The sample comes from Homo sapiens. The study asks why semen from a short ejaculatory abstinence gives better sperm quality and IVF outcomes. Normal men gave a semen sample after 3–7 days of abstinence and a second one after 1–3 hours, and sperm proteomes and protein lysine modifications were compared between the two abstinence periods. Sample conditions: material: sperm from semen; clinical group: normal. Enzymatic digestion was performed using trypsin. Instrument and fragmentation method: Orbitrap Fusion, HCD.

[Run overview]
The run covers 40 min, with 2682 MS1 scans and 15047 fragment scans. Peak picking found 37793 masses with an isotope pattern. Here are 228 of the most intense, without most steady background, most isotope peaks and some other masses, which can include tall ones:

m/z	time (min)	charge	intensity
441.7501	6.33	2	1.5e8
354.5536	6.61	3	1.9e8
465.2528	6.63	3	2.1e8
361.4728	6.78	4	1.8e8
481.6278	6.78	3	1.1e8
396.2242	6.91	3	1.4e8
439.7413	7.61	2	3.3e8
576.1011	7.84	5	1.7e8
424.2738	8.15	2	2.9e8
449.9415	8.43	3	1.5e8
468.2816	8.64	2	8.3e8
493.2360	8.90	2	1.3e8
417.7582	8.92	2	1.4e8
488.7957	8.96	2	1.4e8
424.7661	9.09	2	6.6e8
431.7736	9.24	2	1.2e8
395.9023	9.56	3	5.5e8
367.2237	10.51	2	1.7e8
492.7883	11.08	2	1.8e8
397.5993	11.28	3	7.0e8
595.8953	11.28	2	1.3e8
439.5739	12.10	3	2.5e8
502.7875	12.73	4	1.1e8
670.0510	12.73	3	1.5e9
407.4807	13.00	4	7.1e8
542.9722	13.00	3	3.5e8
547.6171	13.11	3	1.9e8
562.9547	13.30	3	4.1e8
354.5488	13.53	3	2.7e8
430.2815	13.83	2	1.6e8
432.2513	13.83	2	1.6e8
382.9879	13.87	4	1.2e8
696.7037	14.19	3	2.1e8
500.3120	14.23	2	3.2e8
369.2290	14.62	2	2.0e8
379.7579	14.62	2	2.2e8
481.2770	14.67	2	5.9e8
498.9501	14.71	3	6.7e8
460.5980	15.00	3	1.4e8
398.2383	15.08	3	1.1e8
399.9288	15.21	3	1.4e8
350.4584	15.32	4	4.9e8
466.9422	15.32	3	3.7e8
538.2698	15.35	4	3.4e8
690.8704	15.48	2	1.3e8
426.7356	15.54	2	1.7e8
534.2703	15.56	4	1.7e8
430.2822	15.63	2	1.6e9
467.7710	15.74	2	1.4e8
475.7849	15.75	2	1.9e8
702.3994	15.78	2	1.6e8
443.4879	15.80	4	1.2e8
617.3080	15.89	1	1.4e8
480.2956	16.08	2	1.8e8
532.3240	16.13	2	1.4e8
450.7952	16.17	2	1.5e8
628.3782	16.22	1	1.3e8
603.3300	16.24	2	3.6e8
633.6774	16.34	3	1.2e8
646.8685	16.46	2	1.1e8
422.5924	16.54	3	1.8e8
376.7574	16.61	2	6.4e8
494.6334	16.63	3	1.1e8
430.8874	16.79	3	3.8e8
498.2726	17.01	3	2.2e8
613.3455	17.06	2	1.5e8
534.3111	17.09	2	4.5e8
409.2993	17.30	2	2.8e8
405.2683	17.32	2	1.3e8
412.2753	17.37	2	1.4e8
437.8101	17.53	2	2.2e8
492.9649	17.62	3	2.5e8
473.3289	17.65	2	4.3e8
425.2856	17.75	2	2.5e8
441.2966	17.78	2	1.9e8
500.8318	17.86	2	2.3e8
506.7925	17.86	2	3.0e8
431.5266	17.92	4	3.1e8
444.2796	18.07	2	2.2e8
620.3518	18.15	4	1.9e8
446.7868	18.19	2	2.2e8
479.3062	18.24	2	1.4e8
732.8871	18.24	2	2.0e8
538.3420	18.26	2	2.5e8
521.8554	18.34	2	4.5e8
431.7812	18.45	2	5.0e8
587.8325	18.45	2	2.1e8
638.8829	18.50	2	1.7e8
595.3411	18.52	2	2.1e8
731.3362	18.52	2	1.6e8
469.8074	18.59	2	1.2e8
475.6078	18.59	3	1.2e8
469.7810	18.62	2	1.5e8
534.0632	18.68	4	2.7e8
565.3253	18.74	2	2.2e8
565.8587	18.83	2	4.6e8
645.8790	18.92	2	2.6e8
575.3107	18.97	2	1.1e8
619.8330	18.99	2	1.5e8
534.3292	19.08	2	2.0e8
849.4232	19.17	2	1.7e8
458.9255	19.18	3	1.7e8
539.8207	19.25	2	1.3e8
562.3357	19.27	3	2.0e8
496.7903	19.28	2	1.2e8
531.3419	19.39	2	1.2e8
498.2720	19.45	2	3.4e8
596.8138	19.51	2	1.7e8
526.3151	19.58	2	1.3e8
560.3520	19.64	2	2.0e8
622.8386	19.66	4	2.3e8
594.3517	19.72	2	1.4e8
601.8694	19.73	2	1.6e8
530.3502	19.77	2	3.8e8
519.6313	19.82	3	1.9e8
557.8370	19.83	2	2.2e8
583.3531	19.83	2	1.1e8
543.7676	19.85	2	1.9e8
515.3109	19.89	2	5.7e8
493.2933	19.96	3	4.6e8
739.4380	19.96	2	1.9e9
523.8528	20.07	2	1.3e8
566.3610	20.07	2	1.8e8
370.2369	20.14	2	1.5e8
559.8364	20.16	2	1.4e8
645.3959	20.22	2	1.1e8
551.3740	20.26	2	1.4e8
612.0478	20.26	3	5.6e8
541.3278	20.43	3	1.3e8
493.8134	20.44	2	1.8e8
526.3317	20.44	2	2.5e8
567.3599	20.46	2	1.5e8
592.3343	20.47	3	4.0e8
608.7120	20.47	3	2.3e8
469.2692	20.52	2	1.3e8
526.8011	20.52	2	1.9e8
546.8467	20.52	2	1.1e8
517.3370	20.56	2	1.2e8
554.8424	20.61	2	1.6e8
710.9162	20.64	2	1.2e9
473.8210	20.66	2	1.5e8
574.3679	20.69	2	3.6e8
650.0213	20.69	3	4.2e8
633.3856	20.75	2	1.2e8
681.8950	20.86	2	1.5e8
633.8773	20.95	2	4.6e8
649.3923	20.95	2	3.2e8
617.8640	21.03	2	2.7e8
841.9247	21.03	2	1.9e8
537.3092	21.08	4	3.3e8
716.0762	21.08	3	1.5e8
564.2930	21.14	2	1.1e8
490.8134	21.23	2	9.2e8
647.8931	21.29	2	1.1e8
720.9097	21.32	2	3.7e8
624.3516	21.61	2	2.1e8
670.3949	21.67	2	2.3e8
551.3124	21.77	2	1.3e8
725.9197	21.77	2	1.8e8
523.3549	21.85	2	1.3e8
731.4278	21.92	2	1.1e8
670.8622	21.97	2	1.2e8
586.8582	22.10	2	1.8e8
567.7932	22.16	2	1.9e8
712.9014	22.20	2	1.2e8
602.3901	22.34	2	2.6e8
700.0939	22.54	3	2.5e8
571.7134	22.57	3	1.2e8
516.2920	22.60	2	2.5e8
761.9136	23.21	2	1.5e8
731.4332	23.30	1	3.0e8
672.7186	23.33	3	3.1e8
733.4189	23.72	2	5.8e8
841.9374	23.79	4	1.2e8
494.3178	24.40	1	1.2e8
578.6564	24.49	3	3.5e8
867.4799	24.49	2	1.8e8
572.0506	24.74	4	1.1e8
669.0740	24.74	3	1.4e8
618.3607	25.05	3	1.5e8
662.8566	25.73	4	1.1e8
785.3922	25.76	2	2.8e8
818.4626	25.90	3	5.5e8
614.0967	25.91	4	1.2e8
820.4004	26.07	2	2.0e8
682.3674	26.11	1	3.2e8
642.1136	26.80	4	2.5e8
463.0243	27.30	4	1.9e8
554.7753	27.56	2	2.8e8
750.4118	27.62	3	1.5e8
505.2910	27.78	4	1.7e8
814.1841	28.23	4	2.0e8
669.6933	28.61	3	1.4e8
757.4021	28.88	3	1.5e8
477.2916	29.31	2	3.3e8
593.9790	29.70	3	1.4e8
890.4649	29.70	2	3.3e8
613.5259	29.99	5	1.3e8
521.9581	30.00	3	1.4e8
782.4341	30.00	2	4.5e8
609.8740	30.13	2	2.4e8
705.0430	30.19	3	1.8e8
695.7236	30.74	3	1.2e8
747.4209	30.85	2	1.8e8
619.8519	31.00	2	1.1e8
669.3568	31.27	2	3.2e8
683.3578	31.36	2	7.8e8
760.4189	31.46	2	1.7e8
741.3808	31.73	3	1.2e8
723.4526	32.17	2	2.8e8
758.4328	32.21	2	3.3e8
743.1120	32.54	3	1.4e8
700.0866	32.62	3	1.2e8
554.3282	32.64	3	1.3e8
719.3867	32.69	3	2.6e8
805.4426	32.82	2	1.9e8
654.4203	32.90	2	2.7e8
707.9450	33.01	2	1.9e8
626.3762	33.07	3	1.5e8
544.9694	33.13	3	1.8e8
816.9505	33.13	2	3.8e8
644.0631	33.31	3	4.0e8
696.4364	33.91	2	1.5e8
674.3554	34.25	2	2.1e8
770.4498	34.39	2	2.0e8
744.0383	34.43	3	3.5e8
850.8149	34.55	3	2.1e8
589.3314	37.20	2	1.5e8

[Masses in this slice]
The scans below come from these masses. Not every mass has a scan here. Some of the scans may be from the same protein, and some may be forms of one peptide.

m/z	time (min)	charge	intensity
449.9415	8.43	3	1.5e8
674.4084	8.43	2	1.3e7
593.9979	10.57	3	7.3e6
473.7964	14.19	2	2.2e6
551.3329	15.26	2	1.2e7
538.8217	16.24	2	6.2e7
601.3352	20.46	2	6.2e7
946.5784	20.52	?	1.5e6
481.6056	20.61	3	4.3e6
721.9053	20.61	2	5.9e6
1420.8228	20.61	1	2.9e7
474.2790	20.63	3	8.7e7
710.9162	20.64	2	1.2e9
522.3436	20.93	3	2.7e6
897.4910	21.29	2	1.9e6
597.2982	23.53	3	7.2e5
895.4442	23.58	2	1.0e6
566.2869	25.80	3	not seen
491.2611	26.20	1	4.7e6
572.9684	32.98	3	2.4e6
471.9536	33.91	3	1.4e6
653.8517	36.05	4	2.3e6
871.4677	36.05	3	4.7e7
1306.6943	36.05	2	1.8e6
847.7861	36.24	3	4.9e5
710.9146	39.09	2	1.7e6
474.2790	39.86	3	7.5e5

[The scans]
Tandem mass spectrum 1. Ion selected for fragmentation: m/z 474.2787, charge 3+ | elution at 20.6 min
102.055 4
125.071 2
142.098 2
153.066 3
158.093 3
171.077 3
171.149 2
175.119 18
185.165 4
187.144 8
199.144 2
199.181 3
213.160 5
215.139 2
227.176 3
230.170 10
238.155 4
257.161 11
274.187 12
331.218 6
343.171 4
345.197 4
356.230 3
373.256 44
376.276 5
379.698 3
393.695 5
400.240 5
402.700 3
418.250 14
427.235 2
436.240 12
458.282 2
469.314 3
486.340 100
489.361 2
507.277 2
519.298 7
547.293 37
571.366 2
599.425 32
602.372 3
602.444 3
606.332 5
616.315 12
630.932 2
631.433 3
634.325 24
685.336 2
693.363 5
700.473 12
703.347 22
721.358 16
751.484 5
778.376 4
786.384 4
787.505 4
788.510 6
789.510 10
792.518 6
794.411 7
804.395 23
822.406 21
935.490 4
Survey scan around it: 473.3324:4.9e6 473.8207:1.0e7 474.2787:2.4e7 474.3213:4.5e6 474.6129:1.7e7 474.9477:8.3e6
Candidate sequences:
1. (tmt)-TSESSTILVVR (prob. 99%)
What each peak is:
  175.119 y1
  274.187 y2
  373.256 y3
  486.340 y4
  599.425 y5
  700.473 y6
  787.505 y7
  331.218 b1
  418.250 b2
  547.293 b3
  634.325 b4
  721.358 b5
  822.406 b6
  935.490 b7
  158.093 y1-NH3
  257.161 y2-NH3
  356.230 y3-NH3
  469.314 y4-NH3
  400.240 b2-H2O
  616.315 b4-H2O
  703.347 b5-H2O
  804.395 b6-H2O
  519.298 a3
  606.332 a4
  693.363 a5
  794.411 a6
  171.149 internal VV-CO
  185.165 internal LV-CO
  187.144 internal TI-CO
  199.144 internal VV
  199.181 internal IL-CO
  213.160 internal LV
  215.139 internal TI
  227.176 internal IL
  102.055 Imm-E
  230.170 whole tag

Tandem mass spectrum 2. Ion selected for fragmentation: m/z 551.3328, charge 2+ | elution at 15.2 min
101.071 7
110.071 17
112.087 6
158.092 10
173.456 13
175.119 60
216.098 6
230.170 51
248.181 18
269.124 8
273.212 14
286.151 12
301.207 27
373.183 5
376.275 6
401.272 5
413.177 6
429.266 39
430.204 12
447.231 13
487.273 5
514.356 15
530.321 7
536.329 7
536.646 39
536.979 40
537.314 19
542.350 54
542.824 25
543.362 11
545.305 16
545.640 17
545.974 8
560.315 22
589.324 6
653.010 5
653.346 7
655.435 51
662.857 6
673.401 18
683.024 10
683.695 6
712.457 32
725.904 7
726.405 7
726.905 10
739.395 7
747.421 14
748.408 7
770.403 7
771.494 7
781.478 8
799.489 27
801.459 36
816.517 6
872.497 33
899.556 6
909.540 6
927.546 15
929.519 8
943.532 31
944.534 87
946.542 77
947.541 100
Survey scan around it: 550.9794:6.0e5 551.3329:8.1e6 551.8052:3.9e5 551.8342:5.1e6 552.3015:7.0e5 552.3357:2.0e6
Candidate sequences:
1. (tmt)-AQIIGSQR (prob. 99%)
What each peak is:
  175.119 y1
  447.231 y4
  560.315 y5
  673.401 y6
  801.459 y7
  301.207 b1
  429.266 b2
  542.350 b3
  655.435 b4
  712.457 b5
  799.489 b6
  927.546 b7
  158.092 y1-NH3
  286.151 y2-NH3
  373.183 y3-NH3
  430.204 y4-NH3
  781.478 b6-H2O
  909.540 b7-H2O
  273.212 a1
  401.272 a2
  514.356 a3
  771.494 a6
  899.556 a7
  542.824 p-NH3++
  216.098 internal SQ
  101.071 Imm-Q
  112.087 Imm-R-NH3
  230.170 whole tag

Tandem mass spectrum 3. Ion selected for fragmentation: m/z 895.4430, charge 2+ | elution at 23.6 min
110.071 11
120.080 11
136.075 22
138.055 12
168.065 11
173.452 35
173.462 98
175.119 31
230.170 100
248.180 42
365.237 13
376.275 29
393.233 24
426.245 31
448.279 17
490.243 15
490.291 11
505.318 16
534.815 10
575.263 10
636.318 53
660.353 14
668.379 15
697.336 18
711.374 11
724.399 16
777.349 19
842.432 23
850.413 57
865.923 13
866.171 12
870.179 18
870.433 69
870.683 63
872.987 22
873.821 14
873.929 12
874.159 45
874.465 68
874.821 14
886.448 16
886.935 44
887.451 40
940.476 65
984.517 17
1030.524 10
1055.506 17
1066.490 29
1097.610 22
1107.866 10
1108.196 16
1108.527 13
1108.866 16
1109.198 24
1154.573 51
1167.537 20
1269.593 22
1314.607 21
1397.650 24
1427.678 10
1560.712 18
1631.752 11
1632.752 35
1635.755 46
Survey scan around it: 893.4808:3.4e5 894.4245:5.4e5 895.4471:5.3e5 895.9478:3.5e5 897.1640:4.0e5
Candidate sequences:
1. (tmt)-YQDVDSETFISTR (prob. 99%)
What each peak is:
  175.119 y1
  724.399 y6
  940.476 y8
  1055.506 y9
  1154.573 y10
  1269.593 y11
  1397.650 y12
  393.233 b1
  636.318 b3
  850.413 b5
  1066.490 b7
  1167.537 b8
  1314.607 b9
  1427.678 b10
  365.237 a1
  886.935 p-NH3++
  120.080 Imm-F
  136.075 Imm-Y
  230.170 whole tag

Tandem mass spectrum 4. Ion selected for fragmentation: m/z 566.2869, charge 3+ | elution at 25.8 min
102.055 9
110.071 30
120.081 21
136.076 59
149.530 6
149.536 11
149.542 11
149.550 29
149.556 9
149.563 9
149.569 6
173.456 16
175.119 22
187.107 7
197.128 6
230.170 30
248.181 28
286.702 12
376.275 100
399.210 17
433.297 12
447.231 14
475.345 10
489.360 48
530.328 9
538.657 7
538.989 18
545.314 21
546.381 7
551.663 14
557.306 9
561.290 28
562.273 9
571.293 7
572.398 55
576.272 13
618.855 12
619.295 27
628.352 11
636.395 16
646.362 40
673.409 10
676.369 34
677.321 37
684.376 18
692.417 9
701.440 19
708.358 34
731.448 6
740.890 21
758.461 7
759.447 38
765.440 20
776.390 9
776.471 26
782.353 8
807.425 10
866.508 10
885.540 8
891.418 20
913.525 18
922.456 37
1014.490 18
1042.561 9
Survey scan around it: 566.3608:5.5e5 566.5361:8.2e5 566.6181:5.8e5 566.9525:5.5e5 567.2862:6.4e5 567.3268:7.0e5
Candidate sequences: not identified

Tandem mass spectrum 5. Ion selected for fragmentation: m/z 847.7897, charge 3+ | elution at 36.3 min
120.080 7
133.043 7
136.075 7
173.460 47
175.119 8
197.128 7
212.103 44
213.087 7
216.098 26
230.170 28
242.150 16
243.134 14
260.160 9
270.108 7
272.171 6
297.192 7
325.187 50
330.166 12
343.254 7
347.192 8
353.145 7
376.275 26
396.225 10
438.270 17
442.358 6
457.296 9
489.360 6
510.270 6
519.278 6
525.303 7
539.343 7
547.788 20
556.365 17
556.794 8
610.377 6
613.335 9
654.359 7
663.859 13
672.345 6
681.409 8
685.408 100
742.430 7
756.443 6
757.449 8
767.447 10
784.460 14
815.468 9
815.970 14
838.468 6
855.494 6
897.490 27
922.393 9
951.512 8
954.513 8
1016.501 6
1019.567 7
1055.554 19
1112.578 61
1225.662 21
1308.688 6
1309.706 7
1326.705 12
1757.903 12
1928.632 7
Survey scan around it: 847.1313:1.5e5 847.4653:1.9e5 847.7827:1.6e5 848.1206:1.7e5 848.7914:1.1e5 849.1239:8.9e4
Candidate sequences:
1. (tmt)-LNVEPDGTGLTC(cam)SLAPNIISQL (prob. 99%)
What each peak is:
  260.160 y2
  347.192 y3
  784.460 y7
  855.494 y8
  343.254 b1
  457.296 b2
  556.365 b3
  685.408 b4
  897.490 b6
  954.513 b7
  1055.554 b8
  1112.578 b9
  1225.662 b10
  1326.705 b11
  1757.903 b15
  242.150 y2-H2O
  243.134 y2-NH3
  330.166 y3-NH3
  838.468 y8-NH3
  539.343 b3-NH3
  1308.688 b11-H2O
  212.103 internal PN
  213.087 internal PD
  216.098 internal SQ
  270.108 internal PDG
  325.187 internal PNI
  396.225 internal LAPN
  438.270 internal PNII
  525.303 internal PNIIS
  133.043 Imm-C(cam)
  230.170 whole tag

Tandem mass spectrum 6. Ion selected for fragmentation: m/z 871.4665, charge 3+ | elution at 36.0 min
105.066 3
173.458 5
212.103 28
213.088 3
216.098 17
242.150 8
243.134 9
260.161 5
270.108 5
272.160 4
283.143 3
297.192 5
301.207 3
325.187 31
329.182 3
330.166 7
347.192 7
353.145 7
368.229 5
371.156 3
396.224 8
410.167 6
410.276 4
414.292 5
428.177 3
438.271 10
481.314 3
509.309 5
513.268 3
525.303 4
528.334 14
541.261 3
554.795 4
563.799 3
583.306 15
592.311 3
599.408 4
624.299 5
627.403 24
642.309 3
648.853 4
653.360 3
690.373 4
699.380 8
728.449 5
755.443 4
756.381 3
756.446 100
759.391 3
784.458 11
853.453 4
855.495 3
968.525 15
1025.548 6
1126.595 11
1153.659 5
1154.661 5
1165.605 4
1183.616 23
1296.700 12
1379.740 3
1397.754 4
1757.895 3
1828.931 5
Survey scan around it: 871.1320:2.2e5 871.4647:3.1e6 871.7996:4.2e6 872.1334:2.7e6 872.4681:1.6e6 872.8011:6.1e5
Relative to scan 5, this peptide measures about 71.03 Da heavier. Shared peaks include scan 5's y2, y3, y7 and y8. Moved by the same mass: scan 5's b1 to 414.292 (b2 here), b2 to 528.334 (b3 here), b3 to 627.403 (b4 here), b4 to 756.446 (b5 here), b6 to 968.525 (b7 here).
Candidate sequences:
1. (tmt)-ALNVEPDGTGLTC(cam)SLAPNIISQL (prob. 99%)
What each peak is:
  260.161 y2
  347.192 y3
  784.458 y7
  855.495 y8
  301.207 b1
  414.292 b2
  528.334 b3
  627.403 b4
  756.446 b5
  968.525 b7
  1025.548 b8
  1126.595 b9
  1183.616 b10
  1296.700 b11
  1397.754 b12
  1757.895 b15
  1828.931 b16
  242.150 y2-H2O
  243.134 y2-NH3
  329.182 y3-H2O
  330.166 y3-NH3
  1165.605 b10-H2O
  1379.740 b12-H2O
  599.408 a4
  728.449 a5
  212.103 internal PN
  213.088 internal PD
  216.098 internal SQ
  270.108 internal PDG
  272.160 internal TGL
  283.143 internal APN
  325.187 internal PNI
  371.156 internal PDGT
  396.224 internal LAPN
  428.177 internal PDGTG
  438.271 internal PNII
  525.303 internal PNIIS
  541.261 internal PDGTGL
  653.360 internal PNIISQ

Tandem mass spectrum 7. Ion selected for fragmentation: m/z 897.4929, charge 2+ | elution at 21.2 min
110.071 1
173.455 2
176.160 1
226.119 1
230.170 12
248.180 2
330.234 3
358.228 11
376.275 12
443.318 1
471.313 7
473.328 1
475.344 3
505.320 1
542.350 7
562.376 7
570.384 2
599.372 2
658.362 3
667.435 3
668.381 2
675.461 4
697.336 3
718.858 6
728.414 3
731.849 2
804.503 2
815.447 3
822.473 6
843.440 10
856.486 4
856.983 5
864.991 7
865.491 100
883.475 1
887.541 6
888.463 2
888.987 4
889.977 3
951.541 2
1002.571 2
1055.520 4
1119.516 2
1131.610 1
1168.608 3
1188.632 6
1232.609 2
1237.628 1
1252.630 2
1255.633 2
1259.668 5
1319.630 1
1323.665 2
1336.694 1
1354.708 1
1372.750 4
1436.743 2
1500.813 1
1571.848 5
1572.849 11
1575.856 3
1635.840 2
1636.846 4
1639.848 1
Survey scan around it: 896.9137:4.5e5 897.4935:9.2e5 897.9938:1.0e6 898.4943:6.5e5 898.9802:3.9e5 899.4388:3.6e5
Candidate sequences:
1. (tmt)-QLAGEDM(ox)EISVK(tmt) (prob. 99%)
What each peak is:
  376.275 y1
  475.344 y2
  562.376 y3
  675.461 y4
  804.503 y5
  951.541 y6
  1252.630 y9
  1323.665 y10
  1436.743 y11
  358.228 b1
  471.313 b2
  542.350 b3
  599.372 b4
  728.414 b5
  843.440 b6
  1119.516 b8
  1232.609 b9
  1319.630 b10
  887.541 y6-CH4SO
  1002.571 y7-CH4SO
  1131.610 y8-CH4SO
  1188.632 y9-CH4SO
  1259.668 y10-CH4SO
  1372.750 y11-CH4SO
  1055.520 b8-CH4SO
  1168.608 b9-CH4SO
  1255.633 b10-CH4SO
  1354.708 b11-CH4SO
  330.234 a1
  443.318 a2
  815.447 a6
  865.491 p-CH4SO++
  230.170 whole tag

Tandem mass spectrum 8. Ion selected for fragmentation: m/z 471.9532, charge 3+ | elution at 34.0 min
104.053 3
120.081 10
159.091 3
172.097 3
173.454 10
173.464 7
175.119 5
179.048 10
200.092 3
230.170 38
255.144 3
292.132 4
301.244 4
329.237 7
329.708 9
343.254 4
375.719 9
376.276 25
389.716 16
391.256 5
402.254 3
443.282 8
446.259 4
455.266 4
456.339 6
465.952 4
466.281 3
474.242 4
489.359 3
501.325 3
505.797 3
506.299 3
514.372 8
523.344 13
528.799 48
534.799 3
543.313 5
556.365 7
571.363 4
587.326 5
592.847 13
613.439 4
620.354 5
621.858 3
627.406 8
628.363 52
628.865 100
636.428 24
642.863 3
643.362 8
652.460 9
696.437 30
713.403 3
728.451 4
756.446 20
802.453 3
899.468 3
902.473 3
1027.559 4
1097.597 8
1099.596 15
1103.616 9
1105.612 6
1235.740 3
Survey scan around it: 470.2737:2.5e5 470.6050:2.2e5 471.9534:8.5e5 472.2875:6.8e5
Candidate sequences:
1. (tmt)-VNLAELFK(tmt) plus a sodium ion in place of a proton (+21.982 Da), site not determined (prob. 90%)
What each peak is:
  376.276 y1
  523.344 y2
  636.428 y3
  543.313 y7++
  329.237 b1
  443.282 b2
  556.365 b3
  627.406 b4
  534.799 y7-NH3++
  301.244 a1
  465.952 p-H2O+++
  466.281 p-NH3+++
  120.081 Imm-F
  230.170 whole tag

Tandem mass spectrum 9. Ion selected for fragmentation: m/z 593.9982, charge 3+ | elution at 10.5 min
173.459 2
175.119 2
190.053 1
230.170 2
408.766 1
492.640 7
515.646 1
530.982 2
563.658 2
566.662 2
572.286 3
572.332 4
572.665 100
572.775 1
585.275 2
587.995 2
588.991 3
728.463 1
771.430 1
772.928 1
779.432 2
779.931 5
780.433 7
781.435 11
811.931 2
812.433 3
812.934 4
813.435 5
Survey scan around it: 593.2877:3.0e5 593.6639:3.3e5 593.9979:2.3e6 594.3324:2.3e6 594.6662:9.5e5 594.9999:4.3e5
Candidate sequences:
1. (ac)-M(ox)DK(tmt)QSSAGGVK(tmt)R (prob. 90%)
What each peak is:
  175.119 y1
  408.766 y6++
  492.640 y10+++
  530.982 y11+++
  190.053 b1
  728.463 y5-NH3
  813.435 b5-CH4SO
  572.665 p-CH4SO+++
  587.995 p-H2O+++
  230.170 whole tag

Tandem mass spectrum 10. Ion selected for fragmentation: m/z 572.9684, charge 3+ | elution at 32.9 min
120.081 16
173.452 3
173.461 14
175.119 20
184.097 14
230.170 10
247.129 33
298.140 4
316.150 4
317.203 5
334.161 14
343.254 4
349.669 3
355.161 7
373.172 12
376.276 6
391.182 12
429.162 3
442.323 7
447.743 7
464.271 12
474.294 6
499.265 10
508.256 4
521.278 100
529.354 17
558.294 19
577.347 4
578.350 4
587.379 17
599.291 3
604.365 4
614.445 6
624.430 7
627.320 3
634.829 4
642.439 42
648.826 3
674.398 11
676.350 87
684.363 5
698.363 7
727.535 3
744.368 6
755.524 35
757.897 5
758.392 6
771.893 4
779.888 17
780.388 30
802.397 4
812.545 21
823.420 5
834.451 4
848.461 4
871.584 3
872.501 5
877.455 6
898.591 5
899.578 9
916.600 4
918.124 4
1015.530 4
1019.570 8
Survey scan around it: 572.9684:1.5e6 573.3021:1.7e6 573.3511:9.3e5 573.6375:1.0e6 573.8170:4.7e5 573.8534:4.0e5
Candidate sequences: unknown

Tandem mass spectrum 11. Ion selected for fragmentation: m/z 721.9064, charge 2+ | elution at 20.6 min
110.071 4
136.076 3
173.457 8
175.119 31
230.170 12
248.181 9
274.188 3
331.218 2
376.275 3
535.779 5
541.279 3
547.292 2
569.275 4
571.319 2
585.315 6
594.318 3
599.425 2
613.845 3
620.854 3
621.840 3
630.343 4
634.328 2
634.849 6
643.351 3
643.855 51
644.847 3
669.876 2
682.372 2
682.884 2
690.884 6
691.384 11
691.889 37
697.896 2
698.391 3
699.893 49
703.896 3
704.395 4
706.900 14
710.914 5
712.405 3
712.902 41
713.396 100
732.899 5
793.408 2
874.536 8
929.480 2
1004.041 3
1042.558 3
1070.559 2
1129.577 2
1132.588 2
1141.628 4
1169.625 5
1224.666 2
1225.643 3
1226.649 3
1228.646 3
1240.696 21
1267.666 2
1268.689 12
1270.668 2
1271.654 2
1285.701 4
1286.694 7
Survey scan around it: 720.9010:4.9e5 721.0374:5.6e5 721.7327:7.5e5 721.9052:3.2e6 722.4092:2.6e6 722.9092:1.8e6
Compared with scan 1, the neutral mass is about 21.98 Da heavier. Shared peaks include that scan's b1, y1, y2 and y5. Shifted by that mass: that scan's b3 to 569.275.
Candidate sequences:
1. (tmt)-TSESSTILVVR + a sodium ion in place of a proton (+21.982 Da) (site open) (prob. 90%)
What each peak is:
  175.119 y1
  274.188 y2
  599.425 y5
  874.536 y8
  331.218 b1
  569.275 b3
  1070.559 b8
  1169.625 b9
  1268.689 b10
  541.279 a3
  1042.558 a8
  1141.628 a9
  1240.696 a10
  712.902 p-H2O++
  713.396 p-NH3++
  230.170 whole tag

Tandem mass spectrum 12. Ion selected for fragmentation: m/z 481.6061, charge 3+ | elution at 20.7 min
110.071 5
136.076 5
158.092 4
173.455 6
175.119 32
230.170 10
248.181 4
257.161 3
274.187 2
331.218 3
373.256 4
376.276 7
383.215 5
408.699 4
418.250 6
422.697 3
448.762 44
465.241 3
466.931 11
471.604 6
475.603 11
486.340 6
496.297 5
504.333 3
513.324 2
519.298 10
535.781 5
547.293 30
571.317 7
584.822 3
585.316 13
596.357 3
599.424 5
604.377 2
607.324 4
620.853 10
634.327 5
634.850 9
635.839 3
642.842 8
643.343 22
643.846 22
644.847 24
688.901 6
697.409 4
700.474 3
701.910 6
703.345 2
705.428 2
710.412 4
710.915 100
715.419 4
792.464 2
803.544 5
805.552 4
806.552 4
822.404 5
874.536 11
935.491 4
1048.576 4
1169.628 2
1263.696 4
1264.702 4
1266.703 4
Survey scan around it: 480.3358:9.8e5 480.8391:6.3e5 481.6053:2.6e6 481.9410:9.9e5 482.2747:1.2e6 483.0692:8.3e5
Same neutral mass and time as scan 11, whose b9, y2, y5 and y8 are here too. So this is probably the same peptide, though this scan can't settle it alone.
Candidate sequences: no reliable match

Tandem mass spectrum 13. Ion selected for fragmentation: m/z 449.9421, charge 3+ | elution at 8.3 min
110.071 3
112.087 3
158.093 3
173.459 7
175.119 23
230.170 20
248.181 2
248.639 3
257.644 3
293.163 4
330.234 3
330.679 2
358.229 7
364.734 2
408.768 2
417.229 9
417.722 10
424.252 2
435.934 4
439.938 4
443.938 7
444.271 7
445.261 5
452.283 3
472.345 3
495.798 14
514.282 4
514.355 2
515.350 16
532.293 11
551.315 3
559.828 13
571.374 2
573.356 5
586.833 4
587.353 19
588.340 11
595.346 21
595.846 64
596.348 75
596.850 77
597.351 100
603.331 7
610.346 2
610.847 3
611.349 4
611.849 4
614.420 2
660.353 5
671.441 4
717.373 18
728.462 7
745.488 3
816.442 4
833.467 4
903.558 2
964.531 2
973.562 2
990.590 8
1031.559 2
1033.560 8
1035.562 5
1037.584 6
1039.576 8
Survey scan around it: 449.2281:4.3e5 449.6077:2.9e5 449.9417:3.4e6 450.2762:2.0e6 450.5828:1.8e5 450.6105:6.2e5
Candidate sequences:
1. (tmt)-QSSAGGVK(tmt)R (prob. 99%)
What each peak is:
  175.119 y1
  745.488 y5
  408.768 y6++
  903.558 y7
  452.283 y7++
  990.590 y8
  495.798 y8++
  358.229 b1
  445.261 b2
  532.293 b3
  603.331 b4
  660.353 b5
  717.373 b6
  816.442 b7
  587.353 b8++
  158.093 y1-NH3
  515.350 y2-NH3
  614.420 y3-NH3
  671.441 y4-NH3
  728.462 y5-NH3
  364.734 y5-NH3++
  973.562 y8-NH3
  514.282 b3-H2O
  330.234 a1
  443.938 p-H2O+++
  444.271 p-NH3+++
  514.355 internal GVK(tmt)
  571.374 internal GGVK(tmt)
  112.087 Imm-R-NH3
  230.170 whole tag

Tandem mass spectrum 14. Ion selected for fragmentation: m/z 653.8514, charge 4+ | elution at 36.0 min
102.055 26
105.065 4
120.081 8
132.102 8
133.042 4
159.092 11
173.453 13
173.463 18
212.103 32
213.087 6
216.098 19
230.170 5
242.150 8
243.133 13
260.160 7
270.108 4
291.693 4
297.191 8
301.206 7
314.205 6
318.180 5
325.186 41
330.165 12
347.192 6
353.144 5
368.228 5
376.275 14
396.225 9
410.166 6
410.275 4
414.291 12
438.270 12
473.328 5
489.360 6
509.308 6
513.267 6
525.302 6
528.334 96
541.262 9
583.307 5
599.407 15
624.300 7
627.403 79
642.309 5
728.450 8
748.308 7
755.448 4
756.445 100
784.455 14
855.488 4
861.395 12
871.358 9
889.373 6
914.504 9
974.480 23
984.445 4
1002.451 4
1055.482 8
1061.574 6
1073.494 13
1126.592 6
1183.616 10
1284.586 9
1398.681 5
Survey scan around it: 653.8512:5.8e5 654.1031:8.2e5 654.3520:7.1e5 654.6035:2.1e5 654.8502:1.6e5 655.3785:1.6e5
The same neutral mass as scan 6, in a different charge state and at about the same time. Recurring here: that scan's b4, b5, b9, b10, y2, y3, y7 and y8.
Candidate sequences:
1. (tmt)-ALNVEPDGTGLTC(cam)SLAPNIISQL (prob. 99%)
What each peak is:
  132.102 y1
  260.160 y2
  347.192 y3
  784.455 y7
  855.488 y8
  301.206 b1
  414.291 b2
  528.334 b3
  627.403 b4
  756.445 b5
  1126.592 b9
  1183.616 b10
  242.150 y2-H2O
  243.133 y2-NH3
  330.165 y3-NH3
  599.407 a4
  728.450 a5
  212.103 internal PN
  213.087 internal PD
  216.098 internal SQ
  270.108 internal PDG
  314.205 internal IIS
  325.186 internal PNI
  396.225 internal LAPN
  438.270 internal PNII
  525.302 internal PNIIS
  541.262 internal PDGTGL
  102.055 Imm-E
  133.042 Imm-C(cam)
  230.170 whole tag

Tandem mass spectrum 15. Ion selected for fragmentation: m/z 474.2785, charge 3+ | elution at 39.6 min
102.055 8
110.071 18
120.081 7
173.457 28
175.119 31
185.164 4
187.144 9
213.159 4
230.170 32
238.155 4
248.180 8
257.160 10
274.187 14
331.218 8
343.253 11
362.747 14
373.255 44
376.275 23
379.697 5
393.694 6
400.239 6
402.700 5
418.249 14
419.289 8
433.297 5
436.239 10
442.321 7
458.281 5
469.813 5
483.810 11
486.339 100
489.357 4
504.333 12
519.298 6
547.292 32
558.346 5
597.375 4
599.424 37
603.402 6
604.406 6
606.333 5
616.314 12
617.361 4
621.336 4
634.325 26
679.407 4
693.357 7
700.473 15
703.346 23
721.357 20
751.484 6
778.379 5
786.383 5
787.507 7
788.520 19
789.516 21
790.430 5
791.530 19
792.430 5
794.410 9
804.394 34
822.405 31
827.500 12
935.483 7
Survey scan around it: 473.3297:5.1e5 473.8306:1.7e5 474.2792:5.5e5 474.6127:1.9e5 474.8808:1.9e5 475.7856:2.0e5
Same precursor as scan 1, but 19 min later. Shared peaks include that scan's b7, y1, y2, y3, y4, y5, y6 and y7.
Candidate sequences:
1. (tmt)-TSESSTILVVR (prob. 99%)
What each peak is:
  175.119 y1
  274.187 y2
  373.255 y3
  486.339 y4
  599.424 y5
  700.473 y6
  787.507 y7
  331.218 b1
  418.249 b2
  547.292 b3
  634.325 b4
  721.357 b5
  822.405 b6
  935.483 b7
  257.160 y2-NH3
  400.239 b2-H2O
  616.314 b4-H2O
  703.346 b5-H2O
  804.394 b6-H2O
  519.298 a3
  606.333 a4
  693.357 a5
  794.410 a6
  185.164 internal LV-CO
  213.159 internal LV
  102.055 Imm-E
  230.170 whole tag

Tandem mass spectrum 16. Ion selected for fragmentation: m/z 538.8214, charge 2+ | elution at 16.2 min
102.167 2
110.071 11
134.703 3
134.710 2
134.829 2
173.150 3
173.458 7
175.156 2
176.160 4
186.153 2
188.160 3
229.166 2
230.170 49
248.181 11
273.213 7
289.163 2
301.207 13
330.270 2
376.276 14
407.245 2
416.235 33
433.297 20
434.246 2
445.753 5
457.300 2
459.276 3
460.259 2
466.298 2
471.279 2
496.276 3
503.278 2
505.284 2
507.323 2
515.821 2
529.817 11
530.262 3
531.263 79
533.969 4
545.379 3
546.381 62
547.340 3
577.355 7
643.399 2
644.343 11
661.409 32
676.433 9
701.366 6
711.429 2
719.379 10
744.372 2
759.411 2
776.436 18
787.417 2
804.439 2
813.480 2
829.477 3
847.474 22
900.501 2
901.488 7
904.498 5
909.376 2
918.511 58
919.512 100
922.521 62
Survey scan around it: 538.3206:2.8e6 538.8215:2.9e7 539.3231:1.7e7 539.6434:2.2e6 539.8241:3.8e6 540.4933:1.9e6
Candidate sequences: no confident match

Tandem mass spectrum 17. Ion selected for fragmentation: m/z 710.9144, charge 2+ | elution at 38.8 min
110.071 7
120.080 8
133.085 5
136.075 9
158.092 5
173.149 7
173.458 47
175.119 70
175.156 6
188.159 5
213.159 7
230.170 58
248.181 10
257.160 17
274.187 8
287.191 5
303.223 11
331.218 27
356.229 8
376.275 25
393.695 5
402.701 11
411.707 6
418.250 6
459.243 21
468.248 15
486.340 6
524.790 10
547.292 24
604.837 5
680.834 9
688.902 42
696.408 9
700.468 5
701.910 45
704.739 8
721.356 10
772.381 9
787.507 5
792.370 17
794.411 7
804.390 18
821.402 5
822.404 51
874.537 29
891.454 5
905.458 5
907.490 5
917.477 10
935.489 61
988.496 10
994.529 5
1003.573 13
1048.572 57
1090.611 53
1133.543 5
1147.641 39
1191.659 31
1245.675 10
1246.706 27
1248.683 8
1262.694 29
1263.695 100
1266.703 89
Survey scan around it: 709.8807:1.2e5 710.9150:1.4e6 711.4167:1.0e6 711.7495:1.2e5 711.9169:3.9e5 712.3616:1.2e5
The same neutral mass as scan 1, in a different charge state, but 18 min later. Recurring here: scan 1's b5, b6, b7, y1, y2, y4, y6 and y7.
Candidate sequences:
1. (tmt)-TSESSTILVVR (prob. 99%)
What each peak is:
  175.119 y1
  274.187 y2
  486.340 y4
  700.468 y6
  787.507 y7
  874.537 y8
  1003.573 y9
  1090.611 y10
  331.218 b1
  418.250 b2
  547.292 b3
  721.356 b5
  822.404 b6
  935.489 b7
  1048.572 b8
  1147.641 b9
  1246.706 b10
  158.092 y1-NH3
  257.160 y2-NH3
  356.229 y3-NH3
  804.390 b6-H2O
  917.477 b7-H2O
  303.223 a1
  794.411 a6
  907.490 a7
  701.910 p-H2O++
  213.159 internal LV
  230.170 whole tag

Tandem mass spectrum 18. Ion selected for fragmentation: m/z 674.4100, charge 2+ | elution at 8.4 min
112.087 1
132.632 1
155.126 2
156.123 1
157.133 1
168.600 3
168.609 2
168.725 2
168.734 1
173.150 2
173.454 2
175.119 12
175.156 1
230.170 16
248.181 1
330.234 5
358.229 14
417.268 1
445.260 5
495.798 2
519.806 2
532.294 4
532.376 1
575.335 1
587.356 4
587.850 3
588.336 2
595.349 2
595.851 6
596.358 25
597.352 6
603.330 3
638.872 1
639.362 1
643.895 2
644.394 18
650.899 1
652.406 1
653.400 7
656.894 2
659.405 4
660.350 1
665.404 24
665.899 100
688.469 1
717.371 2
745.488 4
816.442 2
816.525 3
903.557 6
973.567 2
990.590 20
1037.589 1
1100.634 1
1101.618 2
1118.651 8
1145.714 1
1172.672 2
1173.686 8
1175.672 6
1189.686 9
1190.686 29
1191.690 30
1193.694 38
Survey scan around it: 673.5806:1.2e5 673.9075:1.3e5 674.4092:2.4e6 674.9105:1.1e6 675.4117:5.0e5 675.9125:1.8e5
The same neutral mass as scan 13, at another charge and at about the same time. Shared peaks include scan 13's b6, b7, b8++, y1, y5, y7, y8 and y8++.
Candidate sequences:
1. (tmt)-QSSAGGVK(tmt)R (prob. 99%)
What each peak is:
  175.119 y1
  532.376 y2
  688.469 y4
  745.488 y5
  816.525 y6
  903.557 y7
  990.590 y8
  495.798 y8++
  358.229 b1
  445.260 b2
  532.294 b3
  603.330 b4
  660.350 b5
  717.371 b6
  816.442 b7
  587.356 b8++
  973.567 y8-NH3
  330.234 a1
  417.268 a2
  575.335 a4
  665.404 p-H2O++
  665.899 p-NH3++
  112.087 Imm-R-NH3
  230.170 whole tag

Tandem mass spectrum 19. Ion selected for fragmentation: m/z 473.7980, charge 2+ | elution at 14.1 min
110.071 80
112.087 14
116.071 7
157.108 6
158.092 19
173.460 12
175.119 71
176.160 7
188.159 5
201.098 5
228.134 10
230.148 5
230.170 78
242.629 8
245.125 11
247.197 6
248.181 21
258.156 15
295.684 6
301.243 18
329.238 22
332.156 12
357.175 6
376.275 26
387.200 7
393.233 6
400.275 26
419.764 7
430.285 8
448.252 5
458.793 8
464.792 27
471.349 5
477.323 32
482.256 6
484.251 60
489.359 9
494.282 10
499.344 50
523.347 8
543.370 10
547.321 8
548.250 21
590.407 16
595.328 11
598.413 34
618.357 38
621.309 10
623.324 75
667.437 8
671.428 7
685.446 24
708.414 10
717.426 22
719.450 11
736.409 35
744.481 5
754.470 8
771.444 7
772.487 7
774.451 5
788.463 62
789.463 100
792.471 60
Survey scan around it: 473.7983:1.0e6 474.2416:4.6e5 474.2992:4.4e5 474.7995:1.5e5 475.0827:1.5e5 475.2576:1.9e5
Candidate sequences:
1. (tmt)-VAVVSSR (prob. 99%)
What each peak is:
  175.119 y1
  448.252 y4
  547.321 y5
  618.357 y6
  329.238 b1
  400.275 b2
  499.344 b3
  598.413 b4
  685.446 b5
  157.108 y1-H2O
  158.092 y1-NH3
  245.125 y2-NH3
  332.156 y3-NH3
  667.437 b5-H2O
  754.470 b6-H2O
  301.243 a1
  471.349 a3
  464.792 p-H2O++
  112.087 Imm-R-NH3
  230.170 whole tag

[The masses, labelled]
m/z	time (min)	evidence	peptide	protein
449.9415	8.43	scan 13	(tmt)-QSSAGGVK(tmt)R	SPANXC (or a close relative)
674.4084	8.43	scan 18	(tmt)-QSSAGGVK(tmt)R	SPANXC (or a close relative)
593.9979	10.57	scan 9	(ac)-M(ox)DK(tmt)QSSAGGVK(tmt)R	SPANXC (or a close relative)
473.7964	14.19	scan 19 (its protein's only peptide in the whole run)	(tmt)-VAVVSSR	BOLA1 (rests on one peptide)
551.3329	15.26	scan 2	(tmt)-AQIIGSQR	THNSL1
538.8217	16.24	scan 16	unlabelled	-
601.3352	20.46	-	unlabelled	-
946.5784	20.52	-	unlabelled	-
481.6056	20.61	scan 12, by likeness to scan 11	(tmt)-TSESSTILVVR and a sodium ion in place of a proton (+21.982 Da), position not fixed by the fragments	SPANXC (or a close relative)
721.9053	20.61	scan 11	(tmt)-TSESSTILVVR with a sodium ion in place of a proton (+21.982 Da); the site is not settled	SPANXC (or a close relative)
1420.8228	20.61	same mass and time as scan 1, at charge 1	(tmt)-TSESSTILVVR	SPANXC (or a close relative)
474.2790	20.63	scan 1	(tmt)-TSESSTILVVR	SPANXC (or a close relative)
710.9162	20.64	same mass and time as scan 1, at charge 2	(tmt)-TSESSTILVVR	SPANXC (or a close relative)
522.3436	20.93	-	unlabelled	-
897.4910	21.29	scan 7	(tmt)-QLAGEDM(ox)EISVK(tmt)	CAPN1
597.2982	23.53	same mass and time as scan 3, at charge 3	(tmt)-YQDVDSETFISTR	THNSL1
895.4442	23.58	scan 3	(tmt)-YQDVDSETFISTR	THNSL1
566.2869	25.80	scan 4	unlabelled	-
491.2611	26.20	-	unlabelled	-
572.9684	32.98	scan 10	unlabelled	-
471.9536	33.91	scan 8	(tmt)-VNLAELFK(tmt) with a sodium ion in place of a proton (+21.982 Da) (unlocalised)	PRDX5
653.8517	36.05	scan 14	(tmt)-ALNVEPDGTGLTC(cam)SLAPNIISQL	PRDX5
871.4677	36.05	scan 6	(tmt)-ALNVEPDGTGLTC(cam)SLAPNIISQL	PRDX5
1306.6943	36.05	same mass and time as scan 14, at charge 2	(tmt)-ALNVEPDGTGLTC(cam)SLAPNIISQL	PRDX5
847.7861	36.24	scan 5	(tmt)-LNVEPDGTGLTC(cam)SLAPNIISQL	PRDX5
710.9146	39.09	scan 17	(tmt)-TSESSTILVVR	SPANXC (or a close relative)
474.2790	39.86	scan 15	(tmt)-TSESSTILVVR	SPANXC (or a close relative)

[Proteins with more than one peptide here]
- Scans 1, 9, 11, 13, 15, 17 and 18: 3 peptides of Sperm protein associated with the nucleus on the X chromosome C (SPANXC, Q9NY87). These scans cover residues 1-12 and 44-54 of its 97 residues. Each could also come from a close relative.
- Scans 2 and 3: 2 peptides of Threonine synthase-like 1 (THNSL1, Q8IYQ7). These scans cover residues 223-235 and 418-425 of its 743 residues.
- Scans 5, 6, 8 and 14: 3 peptides of Peroxiredoxin-5, mitochondrial (PRDX5, P30044). These scans cover residues 76-83 and 192-214 of its 214 residues.